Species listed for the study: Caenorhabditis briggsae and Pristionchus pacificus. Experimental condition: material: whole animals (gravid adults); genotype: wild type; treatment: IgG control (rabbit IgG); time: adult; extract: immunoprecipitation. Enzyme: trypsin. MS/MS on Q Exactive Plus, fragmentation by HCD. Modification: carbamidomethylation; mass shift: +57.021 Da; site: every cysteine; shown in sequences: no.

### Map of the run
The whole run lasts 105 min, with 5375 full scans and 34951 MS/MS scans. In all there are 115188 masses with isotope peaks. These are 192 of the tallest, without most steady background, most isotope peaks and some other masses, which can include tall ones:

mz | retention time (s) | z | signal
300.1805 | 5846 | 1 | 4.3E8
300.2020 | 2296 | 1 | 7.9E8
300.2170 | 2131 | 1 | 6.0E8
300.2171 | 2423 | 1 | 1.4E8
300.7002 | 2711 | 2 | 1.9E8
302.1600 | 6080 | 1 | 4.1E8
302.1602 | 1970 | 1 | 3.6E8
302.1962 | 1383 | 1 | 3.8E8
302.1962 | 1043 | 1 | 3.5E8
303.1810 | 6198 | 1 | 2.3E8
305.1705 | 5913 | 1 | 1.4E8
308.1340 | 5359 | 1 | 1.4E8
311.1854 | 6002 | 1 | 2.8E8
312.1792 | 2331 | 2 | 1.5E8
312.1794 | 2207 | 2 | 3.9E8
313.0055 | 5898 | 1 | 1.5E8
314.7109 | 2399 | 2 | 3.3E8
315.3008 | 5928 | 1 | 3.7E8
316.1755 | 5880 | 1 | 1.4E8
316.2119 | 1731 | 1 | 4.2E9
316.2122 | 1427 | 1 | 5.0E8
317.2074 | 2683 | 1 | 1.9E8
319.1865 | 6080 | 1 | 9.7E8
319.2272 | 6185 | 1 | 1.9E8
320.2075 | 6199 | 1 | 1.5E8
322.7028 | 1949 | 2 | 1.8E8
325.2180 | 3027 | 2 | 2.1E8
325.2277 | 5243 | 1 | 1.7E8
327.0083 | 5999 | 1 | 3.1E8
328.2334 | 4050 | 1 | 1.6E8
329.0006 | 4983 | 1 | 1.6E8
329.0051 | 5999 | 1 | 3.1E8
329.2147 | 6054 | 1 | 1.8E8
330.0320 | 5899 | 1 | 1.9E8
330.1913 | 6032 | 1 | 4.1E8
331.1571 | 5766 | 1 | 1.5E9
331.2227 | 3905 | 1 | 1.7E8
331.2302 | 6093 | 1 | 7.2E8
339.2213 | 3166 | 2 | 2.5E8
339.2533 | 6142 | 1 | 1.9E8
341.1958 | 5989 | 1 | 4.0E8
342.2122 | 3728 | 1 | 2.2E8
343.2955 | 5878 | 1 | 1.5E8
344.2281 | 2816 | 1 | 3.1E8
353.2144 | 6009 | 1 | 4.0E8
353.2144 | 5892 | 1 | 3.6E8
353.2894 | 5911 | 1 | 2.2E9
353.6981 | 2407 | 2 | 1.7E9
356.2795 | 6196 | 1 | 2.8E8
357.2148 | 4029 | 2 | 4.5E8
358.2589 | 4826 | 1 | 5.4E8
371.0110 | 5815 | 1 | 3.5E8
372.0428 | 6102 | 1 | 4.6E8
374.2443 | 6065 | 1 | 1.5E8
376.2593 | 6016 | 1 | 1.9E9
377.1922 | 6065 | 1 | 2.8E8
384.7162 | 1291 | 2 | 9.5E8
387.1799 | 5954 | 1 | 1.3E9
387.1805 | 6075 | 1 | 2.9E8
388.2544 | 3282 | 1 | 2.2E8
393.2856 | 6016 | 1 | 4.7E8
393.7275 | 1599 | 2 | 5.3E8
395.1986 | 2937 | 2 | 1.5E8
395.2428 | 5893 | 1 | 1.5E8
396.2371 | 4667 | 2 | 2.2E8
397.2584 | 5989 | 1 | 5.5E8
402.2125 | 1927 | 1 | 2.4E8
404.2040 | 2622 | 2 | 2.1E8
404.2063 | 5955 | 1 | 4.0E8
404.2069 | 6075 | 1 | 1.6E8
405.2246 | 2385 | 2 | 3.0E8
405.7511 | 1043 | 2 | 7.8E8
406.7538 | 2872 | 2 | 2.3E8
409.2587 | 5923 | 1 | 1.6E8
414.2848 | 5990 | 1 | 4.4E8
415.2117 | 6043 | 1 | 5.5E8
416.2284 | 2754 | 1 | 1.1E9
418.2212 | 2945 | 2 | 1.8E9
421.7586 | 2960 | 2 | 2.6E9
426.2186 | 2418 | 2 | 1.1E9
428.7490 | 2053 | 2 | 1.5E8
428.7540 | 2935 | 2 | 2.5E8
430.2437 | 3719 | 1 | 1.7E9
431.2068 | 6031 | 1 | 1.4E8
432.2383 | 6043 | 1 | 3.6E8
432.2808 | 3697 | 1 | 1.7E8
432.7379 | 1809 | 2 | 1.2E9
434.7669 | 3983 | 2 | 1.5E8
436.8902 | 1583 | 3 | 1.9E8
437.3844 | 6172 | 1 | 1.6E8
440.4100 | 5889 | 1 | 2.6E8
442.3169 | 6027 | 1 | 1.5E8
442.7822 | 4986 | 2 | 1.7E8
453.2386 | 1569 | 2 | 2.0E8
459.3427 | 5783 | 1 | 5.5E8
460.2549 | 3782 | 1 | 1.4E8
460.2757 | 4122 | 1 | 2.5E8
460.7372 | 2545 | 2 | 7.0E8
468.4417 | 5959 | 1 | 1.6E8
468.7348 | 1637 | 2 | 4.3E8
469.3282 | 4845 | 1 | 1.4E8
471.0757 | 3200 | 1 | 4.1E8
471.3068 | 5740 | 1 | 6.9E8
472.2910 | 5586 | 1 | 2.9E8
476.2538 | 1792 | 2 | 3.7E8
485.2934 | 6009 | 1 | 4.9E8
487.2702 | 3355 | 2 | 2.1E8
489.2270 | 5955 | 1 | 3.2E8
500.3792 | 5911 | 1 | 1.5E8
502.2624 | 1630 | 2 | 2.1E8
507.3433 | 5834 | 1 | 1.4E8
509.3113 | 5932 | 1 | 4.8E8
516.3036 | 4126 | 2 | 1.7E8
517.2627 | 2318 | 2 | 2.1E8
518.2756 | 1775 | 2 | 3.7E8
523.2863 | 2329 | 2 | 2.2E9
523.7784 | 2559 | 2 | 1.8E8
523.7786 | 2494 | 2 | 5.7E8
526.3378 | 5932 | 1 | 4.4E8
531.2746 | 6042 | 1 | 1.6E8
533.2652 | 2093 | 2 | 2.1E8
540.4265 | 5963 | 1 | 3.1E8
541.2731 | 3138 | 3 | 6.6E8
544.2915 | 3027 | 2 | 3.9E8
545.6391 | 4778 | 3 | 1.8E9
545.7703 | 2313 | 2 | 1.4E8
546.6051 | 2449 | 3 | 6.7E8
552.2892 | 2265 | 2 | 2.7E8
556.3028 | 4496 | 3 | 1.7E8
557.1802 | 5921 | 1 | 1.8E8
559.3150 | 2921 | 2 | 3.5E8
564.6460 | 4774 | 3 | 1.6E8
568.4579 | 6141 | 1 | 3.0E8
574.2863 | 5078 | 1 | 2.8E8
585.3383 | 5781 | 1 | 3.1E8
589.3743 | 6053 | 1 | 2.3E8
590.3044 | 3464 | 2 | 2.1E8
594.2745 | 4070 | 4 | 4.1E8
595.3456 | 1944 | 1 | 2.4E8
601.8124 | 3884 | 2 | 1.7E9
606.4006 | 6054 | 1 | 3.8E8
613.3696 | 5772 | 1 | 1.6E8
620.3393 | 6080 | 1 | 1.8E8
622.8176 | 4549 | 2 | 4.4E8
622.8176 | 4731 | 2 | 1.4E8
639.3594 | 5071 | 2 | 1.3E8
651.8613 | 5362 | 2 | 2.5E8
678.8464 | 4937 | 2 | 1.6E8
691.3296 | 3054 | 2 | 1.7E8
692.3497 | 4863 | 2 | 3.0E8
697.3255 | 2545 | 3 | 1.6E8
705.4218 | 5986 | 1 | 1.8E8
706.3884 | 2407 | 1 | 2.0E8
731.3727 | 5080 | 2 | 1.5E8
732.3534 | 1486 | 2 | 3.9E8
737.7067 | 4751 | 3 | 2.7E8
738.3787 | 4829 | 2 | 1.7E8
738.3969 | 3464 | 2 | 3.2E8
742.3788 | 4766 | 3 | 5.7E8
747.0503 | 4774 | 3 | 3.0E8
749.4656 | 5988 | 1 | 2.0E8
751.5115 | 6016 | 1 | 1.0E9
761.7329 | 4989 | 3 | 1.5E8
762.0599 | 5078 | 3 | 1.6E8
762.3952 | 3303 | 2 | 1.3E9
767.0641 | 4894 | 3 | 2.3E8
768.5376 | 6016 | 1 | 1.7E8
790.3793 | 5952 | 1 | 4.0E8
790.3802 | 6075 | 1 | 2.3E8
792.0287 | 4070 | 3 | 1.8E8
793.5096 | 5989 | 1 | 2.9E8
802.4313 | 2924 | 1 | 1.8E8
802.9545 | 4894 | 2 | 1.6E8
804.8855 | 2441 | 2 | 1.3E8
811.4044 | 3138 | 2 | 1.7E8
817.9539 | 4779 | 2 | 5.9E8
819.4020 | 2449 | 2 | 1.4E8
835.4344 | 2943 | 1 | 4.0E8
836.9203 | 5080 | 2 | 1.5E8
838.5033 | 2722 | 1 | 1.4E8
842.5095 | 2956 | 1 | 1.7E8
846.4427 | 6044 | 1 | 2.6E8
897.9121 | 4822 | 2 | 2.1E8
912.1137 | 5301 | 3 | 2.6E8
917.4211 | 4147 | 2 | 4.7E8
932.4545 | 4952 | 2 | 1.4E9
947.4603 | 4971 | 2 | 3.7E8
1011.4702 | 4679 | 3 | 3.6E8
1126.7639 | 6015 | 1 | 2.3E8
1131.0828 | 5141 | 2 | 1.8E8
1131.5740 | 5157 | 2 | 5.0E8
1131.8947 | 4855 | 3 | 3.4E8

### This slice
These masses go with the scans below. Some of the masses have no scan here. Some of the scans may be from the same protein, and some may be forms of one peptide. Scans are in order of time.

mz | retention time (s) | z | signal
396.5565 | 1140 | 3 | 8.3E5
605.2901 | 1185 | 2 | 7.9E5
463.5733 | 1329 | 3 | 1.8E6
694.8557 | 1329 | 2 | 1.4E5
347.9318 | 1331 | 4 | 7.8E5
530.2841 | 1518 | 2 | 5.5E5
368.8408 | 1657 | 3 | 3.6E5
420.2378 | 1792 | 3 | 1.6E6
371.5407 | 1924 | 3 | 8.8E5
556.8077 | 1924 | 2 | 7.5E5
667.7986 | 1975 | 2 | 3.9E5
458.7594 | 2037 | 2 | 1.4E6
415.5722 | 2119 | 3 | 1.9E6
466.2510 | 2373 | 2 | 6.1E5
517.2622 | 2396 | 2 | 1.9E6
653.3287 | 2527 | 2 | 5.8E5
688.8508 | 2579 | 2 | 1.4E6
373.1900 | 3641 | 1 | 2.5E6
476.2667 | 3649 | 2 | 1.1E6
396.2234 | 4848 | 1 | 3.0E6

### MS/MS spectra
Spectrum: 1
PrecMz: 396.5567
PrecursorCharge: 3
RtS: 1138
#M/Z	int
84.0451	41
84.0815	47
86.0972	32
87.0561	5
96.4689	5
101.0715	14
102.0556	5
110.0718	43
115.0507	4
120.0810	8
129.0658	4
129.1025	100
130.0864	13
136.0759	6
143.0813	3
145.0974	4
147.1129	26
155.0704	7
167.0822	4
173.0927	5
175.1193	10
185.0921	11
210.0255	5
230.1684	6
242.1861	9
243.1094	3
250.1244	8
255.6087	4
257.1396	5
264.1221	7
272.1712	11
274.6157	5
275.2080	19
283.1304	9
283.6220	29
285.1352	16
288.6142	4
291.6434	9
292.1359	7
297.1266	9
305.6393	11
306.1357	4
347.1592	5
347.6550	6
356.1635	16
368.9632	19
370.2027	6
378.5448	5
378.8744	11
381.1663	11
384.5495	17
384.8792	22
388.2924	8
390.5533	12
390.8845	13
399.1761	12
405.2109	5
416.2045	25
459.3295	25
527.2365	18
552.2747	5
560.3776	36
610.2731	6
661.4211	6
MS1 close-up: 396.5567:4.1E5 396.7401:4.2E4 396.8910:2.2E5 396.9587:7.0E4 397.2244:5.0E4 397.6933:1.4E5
Fragment matches: 147.1129 [y1], 275.2080 [y2], 388.2924 [y3], 459.3295 [y4], 230.1684 [y4^2+], 560.3776 [y5], 661.4211 [y6], 285.1352 [b2], 399.1761 [b3], 527.2365 [b4], 264.1221 [b4^2+], 129.1025 [y1-H2O], 130.0864 [y1-NH3], 381.1663 [b3-H2O], 255.6087 [b4-NH3^2+], 610.2731 [b5-H2O], 305.6393 [b5-H2O^2+], 306.1357 [b5-NH3^2+], 356.1635 [b6-H2O^2+], 257.1396 [a2], 390.5533 [precursor-H2O^3+], 390.8845 [precursor-NH3^3+], 145.0974 [int(TA-CO)], 173.0927 [int(TA)], 242.1861 [int(LK)], 243.1094 [int(NQ)], 84.0451 [imm. Q-NH3], 84.0815 [imm. K-NH3], 86.0972 [imm. L/I], 87.0561 [imm. N], 101.0715 [imm. Q], 110.0718 [imm. H], 120.0810 [imm. F]
Rank 1: HFNQTTALKK
Match confidence: 0.99
From: Uncharacterized protein (WBGene00118203, A0A2A6D0L3, Pristionchus pacificus)

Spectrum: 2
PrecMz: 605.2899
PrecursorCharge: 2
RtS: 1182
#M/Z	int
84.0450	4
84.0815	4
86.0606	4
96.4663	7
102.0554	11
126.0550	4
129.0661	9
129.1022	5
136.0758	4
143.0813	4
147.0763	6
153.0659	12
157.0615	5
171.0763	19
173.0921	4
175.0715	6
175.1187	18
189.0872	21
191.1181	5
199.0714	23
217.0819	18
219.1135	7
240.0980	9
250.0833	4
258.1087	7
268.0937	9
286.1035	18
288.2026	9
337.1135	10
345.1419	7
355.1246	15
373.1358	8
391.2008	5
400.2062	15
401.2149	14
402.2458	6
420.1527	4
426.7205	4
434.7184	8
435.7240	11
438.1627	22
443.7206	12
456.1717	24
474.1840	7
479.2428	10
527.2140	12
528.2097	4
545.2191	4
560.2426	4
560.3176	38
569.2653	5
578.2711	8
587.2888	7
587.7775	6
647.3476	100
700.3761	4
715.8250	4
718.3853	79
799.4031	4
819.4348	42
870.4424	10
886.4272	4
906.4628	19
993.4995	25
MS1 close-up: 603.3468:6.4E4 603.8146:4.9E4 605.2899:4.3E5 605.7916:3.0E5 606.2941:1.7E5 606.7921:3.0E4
Fragment matches: 175.1187 [y1], 288.2026 [y2], 402.2458 [y3], 560.3176 [y5], 647.3476 [y6], 718.3853 [y7], 819.4348 [y8], 906.4628 [y9], 993.4995 [y10], 217.0819 [b2], 700.3761 [y7-H2O], 401.2149 [y8-H2O^2+], 199.0714 [b2-H2O], 286.1035 [b3-H2O], 373.1358 [b4-H2O], 474.1840 [b5-H2O], 545.2191 [b6-H2O], 102.0554 [a1], 189.0872 [a2], 147.0763 [int(SS-CO)], 157.0615 [int(SS-H2O)], 173.0921 [int(TA)], 175.0715 [int(SS)], 84.0450 [imm. E-H2O]
Rank 1: ESSSTASGTNIR
Match confidence: 0.99
From: Uncharacterized protein (WBGene00118203, A0A2A6D0L3, Pristionchus pacificus)

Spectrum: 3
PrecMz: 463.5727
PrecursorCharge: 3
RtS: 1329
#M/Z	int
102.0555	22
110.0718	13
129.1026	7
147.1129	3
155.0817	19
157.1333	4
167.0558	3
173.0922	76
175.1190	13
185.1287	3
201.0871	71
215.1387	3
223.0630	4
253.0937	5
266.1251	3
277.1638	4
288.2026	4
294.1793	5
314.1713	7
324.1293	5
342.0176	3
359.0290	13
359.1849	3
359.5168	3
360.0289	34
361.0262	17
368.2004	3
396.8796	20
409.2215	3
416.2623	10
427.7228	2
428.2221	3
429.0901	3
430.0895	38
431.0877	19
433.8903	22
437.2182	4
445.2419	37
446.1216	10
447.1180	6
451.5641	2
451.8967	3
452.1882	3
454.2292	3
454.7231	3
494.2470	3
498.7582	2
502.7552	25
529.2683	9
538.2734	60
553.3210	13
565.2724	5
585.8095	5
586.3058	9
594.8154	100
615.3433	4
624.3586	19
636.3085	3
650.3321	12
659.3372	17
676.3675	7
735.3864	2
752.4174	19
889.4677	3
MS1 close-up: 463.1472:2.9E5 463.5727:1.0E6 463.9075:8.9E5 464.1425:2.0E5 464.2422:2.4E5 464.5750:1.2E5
Fragment matches: 175.1190 [y1], 288.2026 [y2], 416.2623 [y3], 553.3210 [y4], 277.1638 [y4^2+], 624.3586 [y5], 752.4174 [y6], 889.4677 [y7], 445.2419 [y7^2+], 502.7552 [y8^2+], 538.2734 [y9^2+], 359.1849 [y9^3+], 594.8154 [y10^2+], 396.8796 [y10^3+], 659.3372 [y11^2+], 201.0871 [b2], 314.1713 [b3], 735.3864 [y6-NH3], 368.2004 [y6-NH3^2+], 494.2470 [y8-NH3^2+], 529.2683 [y9-H2O^2+], 585.8095 [y10-H2O^2+], 586.3058 [y10-NH3^2+], 650.3321 [y11-H2O^2+], 173.0922 [a2], 157.1333 [int(LA-CO)], 185.1287 [int(LA)], 253.0937 [int(DH)], 266.1251 [int(HQ)], 324.1293 [int(ADH)], 437.2182 [int(LADH)], 452.1882 [int(ADHQ)], 102.0555 [imm. E], 110.0718 [imm. H], 359.5168 [y9^3+ isotope]
Rank 1: AELADHQAHQIR
Match confidence: 0.99
From: Uncharacterized protein (WBGene00118203, A0A2A6D0L3, Pristionchus pacificus)

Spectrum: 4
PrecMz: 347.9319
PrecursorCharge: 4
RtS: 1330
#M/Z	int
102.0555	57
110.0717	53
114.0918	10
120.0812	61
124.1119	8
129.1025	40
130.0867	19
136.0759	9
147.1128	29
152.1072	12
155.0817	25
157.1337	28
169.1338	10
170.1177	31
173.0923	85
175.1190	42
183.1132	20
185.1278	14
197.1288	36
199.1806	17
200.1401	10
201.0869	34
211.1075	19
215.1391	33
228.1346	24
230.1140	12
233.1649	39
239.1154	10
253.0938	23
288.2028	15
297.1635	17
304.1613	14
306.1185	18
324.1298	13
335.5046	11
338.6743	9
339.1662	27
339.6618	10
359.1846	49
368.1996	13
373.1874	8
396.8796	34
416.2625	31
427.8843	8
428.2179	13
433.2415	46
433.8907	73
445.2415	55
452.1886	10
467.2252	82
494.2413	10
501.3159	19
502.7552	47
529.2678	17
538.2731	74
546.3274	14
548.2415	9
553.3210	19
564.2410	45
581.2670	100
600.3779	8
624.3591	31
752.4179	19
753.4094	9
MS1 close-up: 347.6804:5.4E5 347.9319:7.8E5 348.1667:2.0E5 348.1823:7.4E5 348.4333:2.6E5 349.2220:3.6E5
Same neutral mass as scan 3, in a different charge state and at about the same time. Shared peaks include that scan's y4, y5, y6, y7^2+, y8^2+, y9^2+, y9^3+ and y10^3+.
Fragment matches: 175.1190 [y1], 288.2028 [y2], 416.2625 [y3], 553.3210 [y4], 624.3591 [y5], 752.4179 [y6], 445.2415 [y7^2+], 297.1635 [y7^3+], 502.7552 [y8^2+], 335.5046 [y8^3+], 538.2731 [y9^2+], 359.1846 [y9^3+], 396.8796 [y10^3+], 201.0869 [b2], 368.1996 [y6-NH3^2+], 494.2413 [y8-NH3^2+], 529.2678 [y9-H2O^2+], 173.0923 [a2], 324.1298 [int(ADH)], 452.1886 [int(ADHQ)], 102.0555 [imm. E], 110.0717 [imm. H]
Rank 1: AELADHQAHQIR
Match confidence: 0.99
From: Uncharacterized protein (WBGene00118203, A0A2A6D0L3, Pristionchus pacificus)

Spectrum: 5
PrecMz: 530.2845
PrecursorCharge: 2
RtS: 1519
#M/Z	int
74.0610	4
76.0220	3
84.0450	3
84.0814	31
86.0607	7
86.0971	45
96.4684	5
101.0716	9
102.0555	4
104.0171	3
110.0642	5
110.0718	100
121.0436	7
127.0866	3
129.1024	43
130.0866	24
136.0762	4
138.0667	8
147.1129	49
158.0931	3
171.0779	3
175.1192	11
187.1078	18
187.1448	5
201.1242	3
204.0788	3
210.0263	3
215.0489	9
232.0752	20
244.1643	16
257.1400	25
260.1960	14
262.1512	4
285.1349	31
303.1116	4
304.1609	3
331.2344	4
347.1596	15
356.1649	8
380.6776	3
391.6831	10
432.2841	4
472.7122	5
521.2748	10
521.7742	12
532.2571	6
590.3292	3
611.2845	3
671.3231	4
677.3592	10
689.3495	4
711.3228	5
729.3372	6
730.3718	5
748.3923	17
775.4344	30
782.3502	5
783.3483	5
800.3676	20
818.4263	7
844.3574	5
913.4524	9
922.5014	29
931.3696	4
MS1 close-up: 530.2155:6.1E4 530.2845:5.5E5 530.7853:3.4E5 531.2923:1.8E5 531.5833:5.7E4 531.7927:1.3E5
Against scan 1, this peptide measures about 128.09 Da lighter. Shared peaks include scan 1's b2 and y1. Moved by the same mass: scan 1's y3 to 260.1960 (y2 here), y4 to 331.2344 (y3 here), y5 to 432.2841 (y4 here).
Fragment matches: 147.1129 [y1], 260.1960 [y2], 331.2344 [y3], 432.2841 [y4], 775.4344 [y7], 922.5014 [y8], 285.1349 [b2], 729.3372 [b6], 800.3676 [b7], 913.4524 [b8], 129.1024 [y1-H2O], 130.0866 [y1-NH3], 711.3228 [b6-H2O], 356.1649 [b6-H2O^2+], 782.3502 [b7-H2O], 783.3483 [b7-NH3], 391.6831 [b7-H2O^2+], 257.1400 [a2], 521.2748 [precursor-H2O^2+], 521.7742 [precursor-NH3^2+], 74.0610 [imm. T], 84.0450 [imm. Q-NH3], 84.0814 [imm. K-NH3], 86.0971 [imm. L/I], 101.0716 [imm. Q], 110.0718 [imm. H]
Rank 1: HFNQTTALK
Match confidence: 0.99
From: Uncharacterized protein (WBGene00118203, A0A2A6D0L3, Pristionchus pacificus)

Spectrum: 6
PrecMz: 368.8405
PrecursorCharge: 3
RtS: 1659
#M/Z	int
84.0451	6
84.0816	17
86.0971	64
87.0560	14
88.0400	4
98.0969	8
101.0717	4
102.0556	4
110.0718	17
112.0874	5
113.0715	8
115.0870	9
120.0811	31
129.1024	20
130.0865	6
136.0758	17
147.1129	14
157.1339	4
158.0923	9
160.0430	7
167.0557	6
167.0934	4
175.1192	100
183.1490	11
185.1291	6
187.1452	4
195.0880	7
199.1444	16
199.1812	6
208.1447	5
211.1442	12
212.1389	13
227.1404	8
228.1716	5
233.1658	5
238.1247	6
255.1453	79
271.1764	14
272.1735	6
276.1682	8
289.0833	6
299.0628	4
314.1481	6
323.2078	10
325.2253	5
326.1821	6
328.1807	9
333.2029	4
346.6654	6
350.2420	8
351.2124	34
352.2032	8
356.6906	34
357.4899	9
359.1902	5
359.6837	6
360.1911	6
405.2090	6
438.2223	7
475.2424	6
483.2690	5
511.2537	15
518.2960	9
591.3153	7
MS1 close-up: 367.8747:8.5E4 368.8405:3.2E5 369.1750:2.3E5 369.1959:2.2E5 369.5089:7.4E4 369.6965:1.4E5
Fragment matches: 175.1192 [y1], 276.1682 [y2], 405.2090 [y3], 518.2960 [y4], 328.1807 [y5^2+], 356.6906 [y6^2+], 438.2223 [y7^2+], 158.0923 [y1-NH3], 87.0560 [a1], 84.0451 [imm. E-H2O], 86.0971 [imm. L/I], 88.0400 [imm. D], 102.0556 [imm. E], 110.0718 [imm. H], 112.0874 [imm. R-NH3], 136.0758 [imm. Y]
Rank 1: NDYGHLETR
Match confidence: 0.99
From: Uncharacterized protein (WBGene00118203, A0A2A6D0L3, Pristionchus pacificus)

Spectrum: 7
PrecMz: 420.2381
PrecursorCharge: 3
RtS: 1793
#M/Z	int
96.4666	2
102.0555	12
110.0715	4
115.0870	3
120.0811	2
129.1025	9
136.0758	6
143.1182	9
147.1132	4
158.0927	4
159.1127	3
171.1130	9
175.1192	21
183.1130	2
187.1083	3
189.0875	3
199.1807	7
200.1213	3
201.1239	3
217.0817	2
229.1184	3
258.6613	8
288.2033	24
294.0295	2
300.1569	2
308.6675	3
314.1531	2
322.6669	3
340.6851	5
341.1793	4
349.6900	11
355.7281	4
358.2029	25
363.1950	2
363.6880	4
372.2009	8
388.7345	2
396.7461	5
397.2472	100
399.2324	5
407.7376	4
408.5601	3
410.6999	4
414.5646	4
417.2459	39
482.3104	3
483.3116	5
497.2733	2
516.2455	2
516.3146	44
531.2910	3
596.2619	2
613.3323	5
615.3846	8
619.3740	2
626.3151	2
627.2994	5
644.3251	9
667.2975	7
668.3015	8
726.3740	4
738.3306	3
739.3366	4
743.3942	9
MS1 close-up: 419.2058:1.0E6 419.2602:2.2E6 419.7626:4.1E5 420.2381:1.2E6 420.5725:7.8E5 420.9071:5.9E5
Fragment matches: 175.1192 [y1], 288.2033 [y2], 417.2459 [y3], 516.3146 [y4], 258.6613 [y4^2+], 615.3846 [y5], 129.1025 [b2^2+], 644.3251 [b5], 322.6669 [b5^2+], 743.3942 [b6], 372.2009 [b6^2+], 158.0927 [y1-NH3], 399.2324 [y3-H2O], 200.1213 [y3-H2O^2+], 497.2733 [b4-H2O], 626.3151 [b5-H2O], 627.2994 [b5-NH3], 314.1531 [b5-NH3^2+], 726.3740 [b6-NH3], 363.1950 [b6-H2O^2+], 363.6880 [b6-NH3^2+], 414.5646 [precursor-NH3^3+], 201.1239 [int(EV-CO)], 229.1184 [int(EV)], 102.0555 [imm. E]
Rank 1: KKEEEVVELR
Match confidence: 0.99
From: Uncharacterized protein (WBGene00118203, A0A2A6D0L3, Pristionchus pacificus)

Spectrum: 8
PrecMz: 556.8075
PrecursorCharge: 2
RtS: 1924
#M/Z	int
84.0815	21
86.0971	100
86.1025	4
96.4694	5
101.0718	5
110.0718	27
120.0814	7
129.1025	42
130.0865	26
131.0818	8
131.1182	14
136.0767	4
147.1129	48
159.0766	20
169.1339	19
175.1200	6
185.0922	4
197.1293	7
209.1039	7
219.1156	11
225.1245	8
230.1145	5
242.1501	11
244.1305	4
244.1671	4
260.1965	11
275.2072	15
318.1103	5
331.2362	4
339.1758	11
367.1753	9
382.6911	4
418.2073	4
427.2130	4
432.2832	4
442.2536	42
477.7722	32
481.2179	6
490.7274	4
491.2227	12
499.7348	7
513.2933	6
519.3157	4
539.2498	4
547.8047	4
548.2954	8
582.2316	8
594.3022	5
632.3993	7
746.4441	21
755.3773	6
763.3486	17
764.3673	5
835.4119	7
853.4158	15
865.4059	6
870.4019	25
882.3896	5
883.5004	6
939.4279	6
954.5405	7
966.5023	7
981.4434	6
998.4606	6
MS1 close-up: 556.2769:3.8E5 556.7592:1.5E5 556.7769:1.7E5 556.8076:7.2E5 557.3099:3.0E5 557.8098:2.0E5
Fragment matches: 147.1129 [y1], 260.1965 [y2], 331.2362 [y3], 432.2832 [y4], 519.3157 [y5], 632.3993 [y6], 746.4441 [y7], 883.5004 [y8], 442.2536 [y8^2+], 954.5405 [y9], 477.7722 [y9^2+], 513.2933 [y10^2+], 159.0766 [b2], 230.1145 [b3], 367.1753 [b4], 481.2179 [b5], 594.3022 [b6], 853.4158 [b9], 427.2130 [b9^2+], 966.5023 [b10], 129.1025 [y1-H2O], 130.0865 [y1-NH3], 764.3673 [b8-H2O], 382.6911 [b8-H2O^2+], 835.4119 [b9-H2O], 418.2073 [b9-H2O^2+], 131.0818 [a2], 339.1758 [a4], 547.8047 [precursor-H2O^2+], 548.2954 [precursor-NH3^2+], 209.1039 [int(AH)], 84.0815 [imm. K-NH3], 86.0971 [imm. L/I], 110.0718 [imm. H]
Rank 1: SAAHNLSTALK
Match confidence: 0.99
From: Uncharacterized protein (WBGene00118203, A0A2A6D0L3, Pristionchus pacificus)

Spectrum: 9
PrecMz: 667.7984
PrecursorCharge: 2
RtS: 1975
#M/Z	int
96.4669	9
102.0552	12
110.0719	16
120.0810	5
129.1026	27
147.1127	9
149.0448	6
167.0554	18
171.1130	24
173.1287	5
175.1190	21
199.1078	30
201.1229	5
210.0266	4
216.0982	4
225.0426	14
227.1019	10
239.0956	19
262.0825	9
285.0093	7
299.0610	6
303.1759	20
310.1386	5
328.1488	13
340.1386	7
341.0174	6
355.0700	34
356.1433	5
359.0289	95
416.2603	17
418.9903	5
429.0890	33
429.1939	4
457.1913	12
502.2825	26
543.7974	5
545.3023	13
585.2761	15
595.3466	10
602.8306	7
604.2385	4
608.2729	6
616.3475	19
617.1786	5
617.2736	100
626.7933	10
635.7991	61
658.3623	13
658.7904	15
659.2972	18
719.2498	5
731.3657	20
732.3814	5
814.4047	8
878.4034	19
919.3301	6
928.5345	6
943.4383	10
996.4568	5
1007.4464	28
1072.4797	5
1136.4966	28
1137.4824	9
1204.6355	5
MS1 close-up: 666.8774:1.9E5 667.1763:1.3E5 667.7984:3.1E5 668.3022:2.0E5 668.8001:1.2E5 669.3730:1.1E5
Fragment matches: 175.1190 [y1], 303.1759 [y2], 416.2603 [y3], 545.3023 [y4], 616.3475 [y5], 731.3657 [y6], 878.4034 [y7], 1007.4464 [y8], 1136.4966 [y9], 617.2736 [y10^2+], 199.1078 [b2], 328.1488 [b3], 457.1913 [b4], 719.2498 [b6], 919.3301 [b8], 814.4047 [y7-CH4SO], 585.2761 [y10-CH4SO^2+], 608.2729 [y10-H2O^2+], 310.1386 [b3-H2O], 171.1130 [a2], 429.1939 [a4], 635.7991 [precursor-CH4SO^2+], 658.7904 [precursor-H2O^2+], 227.1019 [int(PE)], 356.1433 [int(PEE)], 102.0552 [imm. E], 659.2972 [precursor-H2O^2+ isotope]
Rank 1: TPEEM[Oxidation]DAEIQR
Match confidence: 0.99
From: Uncharacterized protein (WBGene00118203, A0A2A6D0L3, Pristionchus pacificus)

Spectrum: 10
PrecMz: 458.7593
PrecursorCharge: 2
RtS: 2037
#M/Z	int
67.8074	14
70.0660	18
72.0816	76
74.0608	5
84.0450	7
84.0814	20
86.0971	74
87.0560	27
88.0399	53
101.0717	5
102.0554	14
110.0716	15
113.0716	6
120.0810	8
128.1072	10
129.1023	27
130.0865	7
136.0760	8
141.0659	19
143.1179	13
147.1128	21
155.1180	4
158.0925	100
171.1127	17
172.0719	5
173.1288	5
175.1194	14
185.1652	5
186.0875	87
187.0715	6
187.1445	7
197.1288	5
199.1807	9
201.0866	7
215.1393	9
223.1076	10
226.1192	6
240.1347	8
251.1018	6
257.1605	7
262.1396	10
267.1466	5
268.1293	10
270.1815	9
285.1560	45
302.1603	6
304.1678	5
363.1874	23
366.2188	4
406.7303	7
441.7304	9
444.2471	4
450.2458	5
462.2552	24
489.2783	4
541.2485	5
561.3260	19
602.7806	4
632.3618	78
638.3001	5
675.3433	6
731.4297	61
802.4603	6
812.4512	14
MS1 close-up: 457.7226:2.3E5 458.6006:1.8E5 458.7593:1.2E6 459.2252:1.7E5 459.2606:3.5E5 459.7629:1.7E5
Fragment matches: 147.1128 [y1], 262.1396 [y2], 363.1874 [y3], 462.2552 [y4], 561.3260 [y5], 632.3618 [y6], 731.4297 [y7], 366.2188 [y7^2+], 802.4603 [y8], 186.0875 [b2], 285.1560 [b3], 129.1023 [y1-H2O], 130.0865 [y1-NH3], 444.2471 [y4-H2O], 267.1466 [b3-H2O], 268.1293 [b3-NH3], 87.0560 [a1], 158.0925 [a2], 257.1605 [a3], 450.2458 [precursor-NH3^2+], 143.1179 [int(AV-CO)], 171.1127 [int(AV)], 270.1815 [int(VAV)], 72.0816 [imm. V], 74.0608 [imm. T], 84.0814 [imm. K-NH3], 88.0399 [imm. D]
Rank 1: NAVAVVTDK
Match confidence: 0.99
From: Uncharacterized protein (WBGene00118203, A0A2A6D0L3, Pristionchus pacificus)

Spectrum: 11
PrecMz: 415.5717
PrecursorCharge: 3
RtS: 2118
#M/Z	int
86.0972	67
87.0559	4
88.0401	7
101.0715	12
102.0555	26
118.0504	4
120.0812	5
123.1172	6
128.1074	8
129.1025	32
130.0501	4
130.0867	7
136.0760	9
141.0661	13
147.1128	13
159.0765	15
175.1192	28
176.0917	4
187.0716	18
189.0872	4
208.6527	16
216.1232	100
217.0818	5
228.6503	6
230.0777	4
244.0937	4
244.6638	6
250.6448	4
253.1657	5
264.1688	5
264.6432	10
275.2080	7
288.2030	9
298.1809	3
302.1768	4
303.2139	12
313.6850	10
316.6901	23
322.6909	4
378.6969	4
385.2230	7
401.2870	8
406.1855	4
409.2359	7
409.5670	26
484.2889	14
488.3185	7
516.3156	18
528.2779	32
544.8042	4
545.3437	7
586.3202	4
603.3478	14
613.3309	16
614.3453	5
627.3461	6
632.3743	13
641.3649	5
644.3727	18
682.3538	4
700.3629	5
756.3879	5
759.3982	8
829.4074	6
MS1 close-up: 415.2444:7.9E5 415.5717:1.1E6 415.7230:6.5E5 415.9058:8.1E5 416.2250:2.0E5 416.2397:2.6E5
Fragment matches: 175.1192 [y1], 303.2139 [y2], 208.6527 [y3^2+], 545.3437 [y4], 632.3743 [y5], 316.6901 [y5^2+], 385.2230 [b3], 484.2889 [b4], 613.3309 [b5], 700.3629 [b6], 829.4074 [b7], 264.1688 [y4-H2O^2+], 253.1657 [b2-NH3], 682.3538 [b6-H2O], 409.5670 [precursor-H2O^3+], 86.0972 [imm. L/I], 88.0401 [imm. D], 102.0555 [imm. E]
Rank 1: LRDVESELKR
Match confidence: 0.99
From: Uncharacterized protein (WBGene00118203, A0A2A6D0L3, Pristionchus pacificus)

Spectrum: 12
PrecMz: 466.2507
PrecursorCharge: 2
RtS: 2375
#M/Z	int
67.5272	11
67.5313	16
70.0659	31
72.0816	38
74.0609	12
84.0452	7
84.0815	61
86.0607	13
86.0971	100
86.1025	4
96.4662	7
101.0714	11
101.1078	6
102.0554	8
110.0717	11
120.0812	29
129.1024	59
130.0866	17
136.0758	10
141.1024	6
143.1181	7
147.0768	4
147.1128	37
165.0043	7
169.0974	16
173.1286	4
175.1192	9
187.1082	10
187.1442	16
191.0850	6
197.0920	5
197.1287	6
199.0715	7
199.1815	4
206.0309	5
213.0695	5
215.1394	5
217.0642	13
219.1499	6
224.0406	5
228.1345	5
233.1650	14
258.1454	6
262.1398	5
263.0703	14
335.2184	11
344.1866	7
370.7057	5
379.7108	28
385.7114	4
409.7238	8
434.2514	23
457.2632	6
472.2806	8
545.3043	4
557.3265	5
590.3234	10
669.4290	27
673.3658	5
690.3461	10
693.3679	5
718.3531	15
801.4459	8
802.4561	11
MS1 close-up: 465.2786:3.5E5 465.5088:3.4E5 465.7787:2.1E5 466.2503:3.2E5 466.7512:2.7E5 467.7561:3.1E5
Fragment matches: 147.1128 [y1], 669.4290 [y6], 335.2184 [y6^2+], 263.0703 [b2], 129.1024 [y1-H2O], 130.0866 [y1-NH3], 258.1454 [y2-NH3], 199.0715 [b2-CH4SO], 434.2514 [precursor-CH4SO^2+], 70.0659 [imm. P], 84.0452 [imm. Q-NH3], 84.0815 [imm. K-NH3], 86.0971 [imm. L/I], 101.0714 [imm. Q], 101.1078 [imm. K]
Rank 1: M[Oxidation]DPAILQK
Match confidence: 0.85
Alternatives: none of these, probability 0.15
From: Uncharacterized protein (WBGene00118203, A0A2A6D0L3, Pristionchus pacificus)

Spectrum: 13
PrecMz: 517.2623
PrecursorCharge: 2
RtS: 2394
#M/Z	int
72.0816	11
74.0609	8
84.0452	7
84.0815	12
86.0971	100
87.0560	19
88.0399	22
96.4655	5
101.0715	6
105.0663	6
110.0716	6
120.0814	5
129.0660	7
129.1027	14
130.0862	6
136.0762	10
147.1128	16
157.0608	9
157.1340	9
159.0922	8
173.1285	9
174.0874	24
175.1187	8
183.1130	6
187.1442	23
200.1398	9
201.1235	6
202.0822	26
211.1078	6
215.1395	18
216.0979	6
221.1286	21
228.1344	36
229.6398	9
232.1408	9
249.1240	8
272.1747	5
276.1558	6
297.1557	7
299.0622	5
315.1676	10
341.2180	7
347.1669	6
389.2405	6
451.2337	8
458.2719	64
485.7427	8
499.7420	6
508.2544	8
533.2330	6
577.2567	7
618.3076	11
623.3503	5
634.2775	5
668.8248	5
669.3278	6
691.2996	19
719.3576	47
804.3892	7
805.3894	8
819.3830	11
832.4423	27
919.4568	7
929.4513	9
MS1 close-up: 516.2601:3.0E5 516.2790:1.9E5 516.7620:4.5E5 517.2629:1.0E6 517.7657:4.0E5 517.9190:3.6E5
Fragment matches: 147.1128 [y1], 276.1558 [y2], 389.2405 [y3], 618.3076 [y5], 719.3576 [y6], 832.4423 [y7], 202.0822 [b2], 315.1676 [b3], 129.1027 [y1-H2O], 130.0862 [y1-NH3], 451.2337 [y8-H2O^2+], 297.1557 [b3-H2O], 87.0560 [a1], 174.0874 [a2], 508.2544 [precursor-H2O^2+], 74.0609 [imm. T], 84.0452 [imm. E-H2O], 84.0815 [imm. K-NH3], 86.0971 [imm. L/I], 88.0399 [imm. D]
Rank 1: NSLTNDIEK
Match confidence: 0.99
From: Uncharacterized protein (WBGene00118203, A0A2A6D0L3, Pristionchus pacificus)

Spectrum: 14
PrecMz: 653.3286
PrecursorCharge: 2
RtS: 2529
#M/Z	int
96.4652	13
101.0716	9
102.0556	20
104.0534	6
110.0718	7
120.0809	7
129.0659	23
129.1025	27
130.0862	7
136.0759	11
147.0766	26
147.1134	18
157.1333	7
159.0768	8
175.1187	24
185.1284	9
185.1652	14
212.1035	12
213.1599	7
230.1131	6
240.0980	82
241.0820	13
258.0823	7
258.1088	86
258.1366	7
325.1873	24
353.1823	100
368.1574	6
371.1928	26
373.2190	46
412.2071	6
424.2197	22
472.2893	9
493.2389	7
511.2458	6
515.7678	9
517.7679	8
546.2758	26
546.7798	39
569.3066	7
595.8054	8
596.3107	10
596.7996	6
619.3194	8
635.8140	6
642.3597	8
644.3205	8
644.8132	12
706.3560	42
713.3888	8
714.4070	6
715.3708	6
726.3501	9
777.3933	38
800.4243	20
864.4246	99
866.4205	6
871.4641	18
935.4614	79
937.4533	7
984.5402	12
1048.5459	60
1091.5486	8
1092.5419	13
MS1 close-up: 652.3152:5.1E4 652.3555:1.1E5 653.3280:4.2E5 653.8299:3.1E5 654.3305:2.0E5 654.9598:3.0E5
Fragment matches: 175.1187 [y1], 373.2190 [y3], 472.2893 [y4], 619.3194 [y5], 706.3560 [y6], 777.3933 [y7], 864.4246 [y8], 935.4614 [y9], 1048.5459 [y10], 258.1088 [b2], 371.1928 [b3], 642.3597 [y6-CH4SO], 800.4243 [y8-CH4SO], 871.4641 [y9-CH4SO], 515.7678 [y10-H2O^2+], 240.0980 [b2-H2O], 241.0820 [b2-NH3], 353.1823 [b3-H2O], 424.2197 [b4-H2O], 511.2458 [b5-H2O], 102.0556 [a1], 230.1131 [a2], 644.3205 [precursor-H2O^2+], 644.8132 [precursor-NH3^2+], 157.1333 [int(LA-CO)], 159.0768 [int(AS)], 185.1284 [int(LA)], 101.0716 [imm. Q], 104.0534 [imm. M]
Rank 1: EQLASASM[Oxidation]VPTR
Match confidence: 0.99
From: Uncharacterized protein (WBGene00118203, A0A2A6D0L3, Pristionchus pacificus)

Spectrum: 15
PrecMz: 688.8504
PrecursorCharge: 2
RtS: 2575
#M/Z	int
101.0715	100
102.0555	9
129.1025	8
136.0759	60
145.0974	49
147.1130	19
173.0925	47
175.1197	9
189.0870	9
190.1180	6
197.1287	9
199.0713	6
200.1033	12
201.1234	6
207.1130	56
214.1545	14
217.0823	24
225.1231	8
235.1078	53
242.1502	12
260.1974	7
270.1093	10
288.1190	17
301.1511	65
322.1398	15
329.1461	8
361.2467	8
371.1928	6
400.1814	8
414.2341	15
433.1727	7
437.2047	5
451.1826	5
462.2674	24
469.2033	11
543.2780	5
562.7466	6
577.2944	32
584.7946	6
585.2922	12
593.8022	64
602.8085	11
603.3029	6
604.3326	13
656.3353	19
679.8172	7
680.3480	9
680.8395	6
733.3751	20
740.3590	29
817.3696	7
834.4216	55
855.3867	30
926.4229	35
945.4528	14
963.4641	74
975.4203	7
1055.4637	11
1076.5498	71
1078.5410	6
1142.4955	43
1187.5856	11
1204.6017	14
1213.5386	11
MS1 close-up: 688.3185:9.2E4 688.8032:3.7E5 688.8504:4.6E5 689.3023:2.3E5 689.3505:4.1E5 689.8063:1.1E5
Fragment matches: 147.1130 [y1], 260.1974 [y2], 361.2467 [y3], 604.3326 [y5], 733.3751 [y6], 834.4216 [y7], 963.4641 [y8], 1076.5498 [y9], 1204.6017 [y10], 602.8085 [y10^2+], 173.0925 [b2], 301.1511 [b3], 414.2341 [b4], 543.2780 [b5], 129.1025 [y1-H2O], 945.4528 [y8-H2O], 1187.5856 [y10-NH3], 593.8022 [y10-H2O^2+], 145.0974 [a2], 200.1033 [int(AQ)], 214.1545 [int(QL-CO)], 242.1502 [int(QL)], 371.1928 [int(QLE)], 101.0715 [imm. Q], 102.0555 [imm. E]
Rank 1: TAQLETENETLK
Match confidence: 0.99
From: Uncharacterized protein (WBGene00118203, A0A2A6D0L3, Pristionchus pacificus)

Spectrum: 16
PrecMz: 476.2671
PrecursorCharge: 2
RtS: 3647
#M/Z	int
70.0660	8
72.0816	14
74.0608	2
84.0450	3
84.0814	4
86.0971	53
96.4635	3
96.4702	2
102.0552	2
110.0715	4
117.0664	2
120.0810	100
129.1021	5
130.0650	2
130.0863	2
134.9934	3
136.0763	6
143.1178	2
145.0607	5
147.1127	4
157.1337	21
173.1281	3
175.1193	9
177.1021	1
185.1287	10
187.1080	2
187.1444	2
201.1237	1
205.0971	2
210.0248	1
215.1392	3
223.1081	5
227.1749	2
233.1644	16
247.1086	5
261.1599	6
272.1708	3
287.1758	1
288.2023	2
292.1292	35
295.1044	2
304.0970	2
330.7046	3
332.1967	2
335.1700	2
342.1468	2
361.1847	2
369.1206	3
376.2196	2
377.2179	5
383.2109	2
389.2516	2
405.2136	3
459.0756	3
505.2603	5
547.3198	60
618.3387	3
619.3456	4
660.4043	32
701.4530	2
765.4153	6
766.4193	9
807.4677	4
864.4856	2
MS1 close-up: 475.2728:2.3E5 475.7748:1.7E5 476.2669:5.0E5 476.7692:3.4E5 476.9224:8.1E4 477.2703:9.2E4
Fragment matches: 175.1193 [y1], 288.2023 [y2], 389.2516 [y3], 547.3198 [y5], 660.4043 [y6], 330.7046 [y6^2+], 807.4677 [y7], 864.4856 [y8], 145.0607 [b2], 292.1292 [b3], 405.2136 [b4], 117.0664 [a2], 377.2179 [a4], 157.1337 [int(IA-CO)], 177.1021 [int(GF-CO)], 185.1287 [int(IA)], 187.1444 [int(TL-CO)], 205.0971 [int(GF)], 215.1392 [int(TL)], 233.1644 [int(FI-CO)], 261.1599 [int(FI)], 332.1967 [int(FIA)], 74.0608 [imm. T], 86.0971 [imm. L/I], 120.0810 [imm. F]
Rank 1: SGFIASTLR
Match confidence: 0.99
From: Uncharacterized protein (WBGene00118203, A0A2A6D0L3, Pristionchus pacificus)

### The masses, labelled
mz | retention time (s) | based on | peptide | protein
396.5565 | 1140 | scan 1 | HFNQTTALKK | Uncharacterized protein (A0A2A6D0L3)
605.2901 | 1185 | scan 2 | ESSSTASGTNIR | Uncharacterized protein (A0A2A6D0L3)
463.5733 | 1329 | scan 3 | AELADHQAHQIR | Uncharacterized protein (A0A2A6D0L3)
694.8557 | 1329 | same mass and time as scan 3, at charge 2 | AELADHQAHQIR | Uncharacterized protein (A0A2A6D0L3)
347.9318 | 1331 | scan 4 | AELADHQAHQIR | Uncharacterized protein (A0A2A6D0L3)
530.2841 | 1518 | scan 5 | HFNQTTALK | Uncharacterized protein (A0A2A6D0L3)
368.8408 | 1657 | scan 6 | NDYGHLETR | Uncharacterized protein (A0A2A6D0L3)
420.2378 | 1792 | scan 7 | KKEEEVVELR | Uncharacterized protein (A0A2A6D0L3)
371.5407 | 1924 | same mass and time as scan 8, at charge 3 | SAAHNLSTALK | Uncharacterized protein (A0A2A6D0L3)
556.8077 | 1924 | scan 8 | SAAHNLSTALK | Uncharacterized protein (A0A2A6D0L3)
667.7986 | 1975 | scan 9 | TPEEM[Oxidation]DAEIQR | Uncharacterized protein (A0A2A6D0L3)
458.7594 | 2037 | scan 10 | NAVAVVTDK | Uncharacterized protein (A0A2A6D0L3)
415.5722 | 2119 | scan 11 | LRDVESELKR | Uncharacterized protein (A0A2A6D0L3)
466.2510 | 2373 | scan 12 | M[Oxidation]DPAILQK | Uncharacterized protein (A0A2A6D0L3)
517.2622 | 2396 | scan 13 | NSLTNDIEK | Uncharacterized protein (A0A2A6D0L3)
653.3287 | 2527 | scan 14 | EQLASASM[Oxidation]VPTR | Uncharacterized protein (A0A2A6D0L3)
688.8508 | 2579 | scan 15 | TAQLETENETLK | Uncharacterized protein (A0A2A6D0L3)
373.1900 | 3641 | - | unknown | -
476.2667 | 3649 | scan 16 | SGFIASTLR | Uncharacterized protein (A0A2A6D0L3)
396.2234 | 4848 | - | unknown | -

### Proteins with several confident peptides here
- Scans 1, 2, 3, 4, 5, 6, 7, 8, 9, 10, 11, 12, 13, 14, 15 and 16: 15 peptides of Uncharacterized protein (WBGene00118203, A0A2A6D0L3, Pristionchus pacificus). These scans cover residues 268-278, 831-839, 888-898, 916-935, 985-994, 1070-1078, 1130-1141, 1150-1161, 1179-1187, 1252-1261, 1264-1282 and 1289-1300 of its 1505 residues.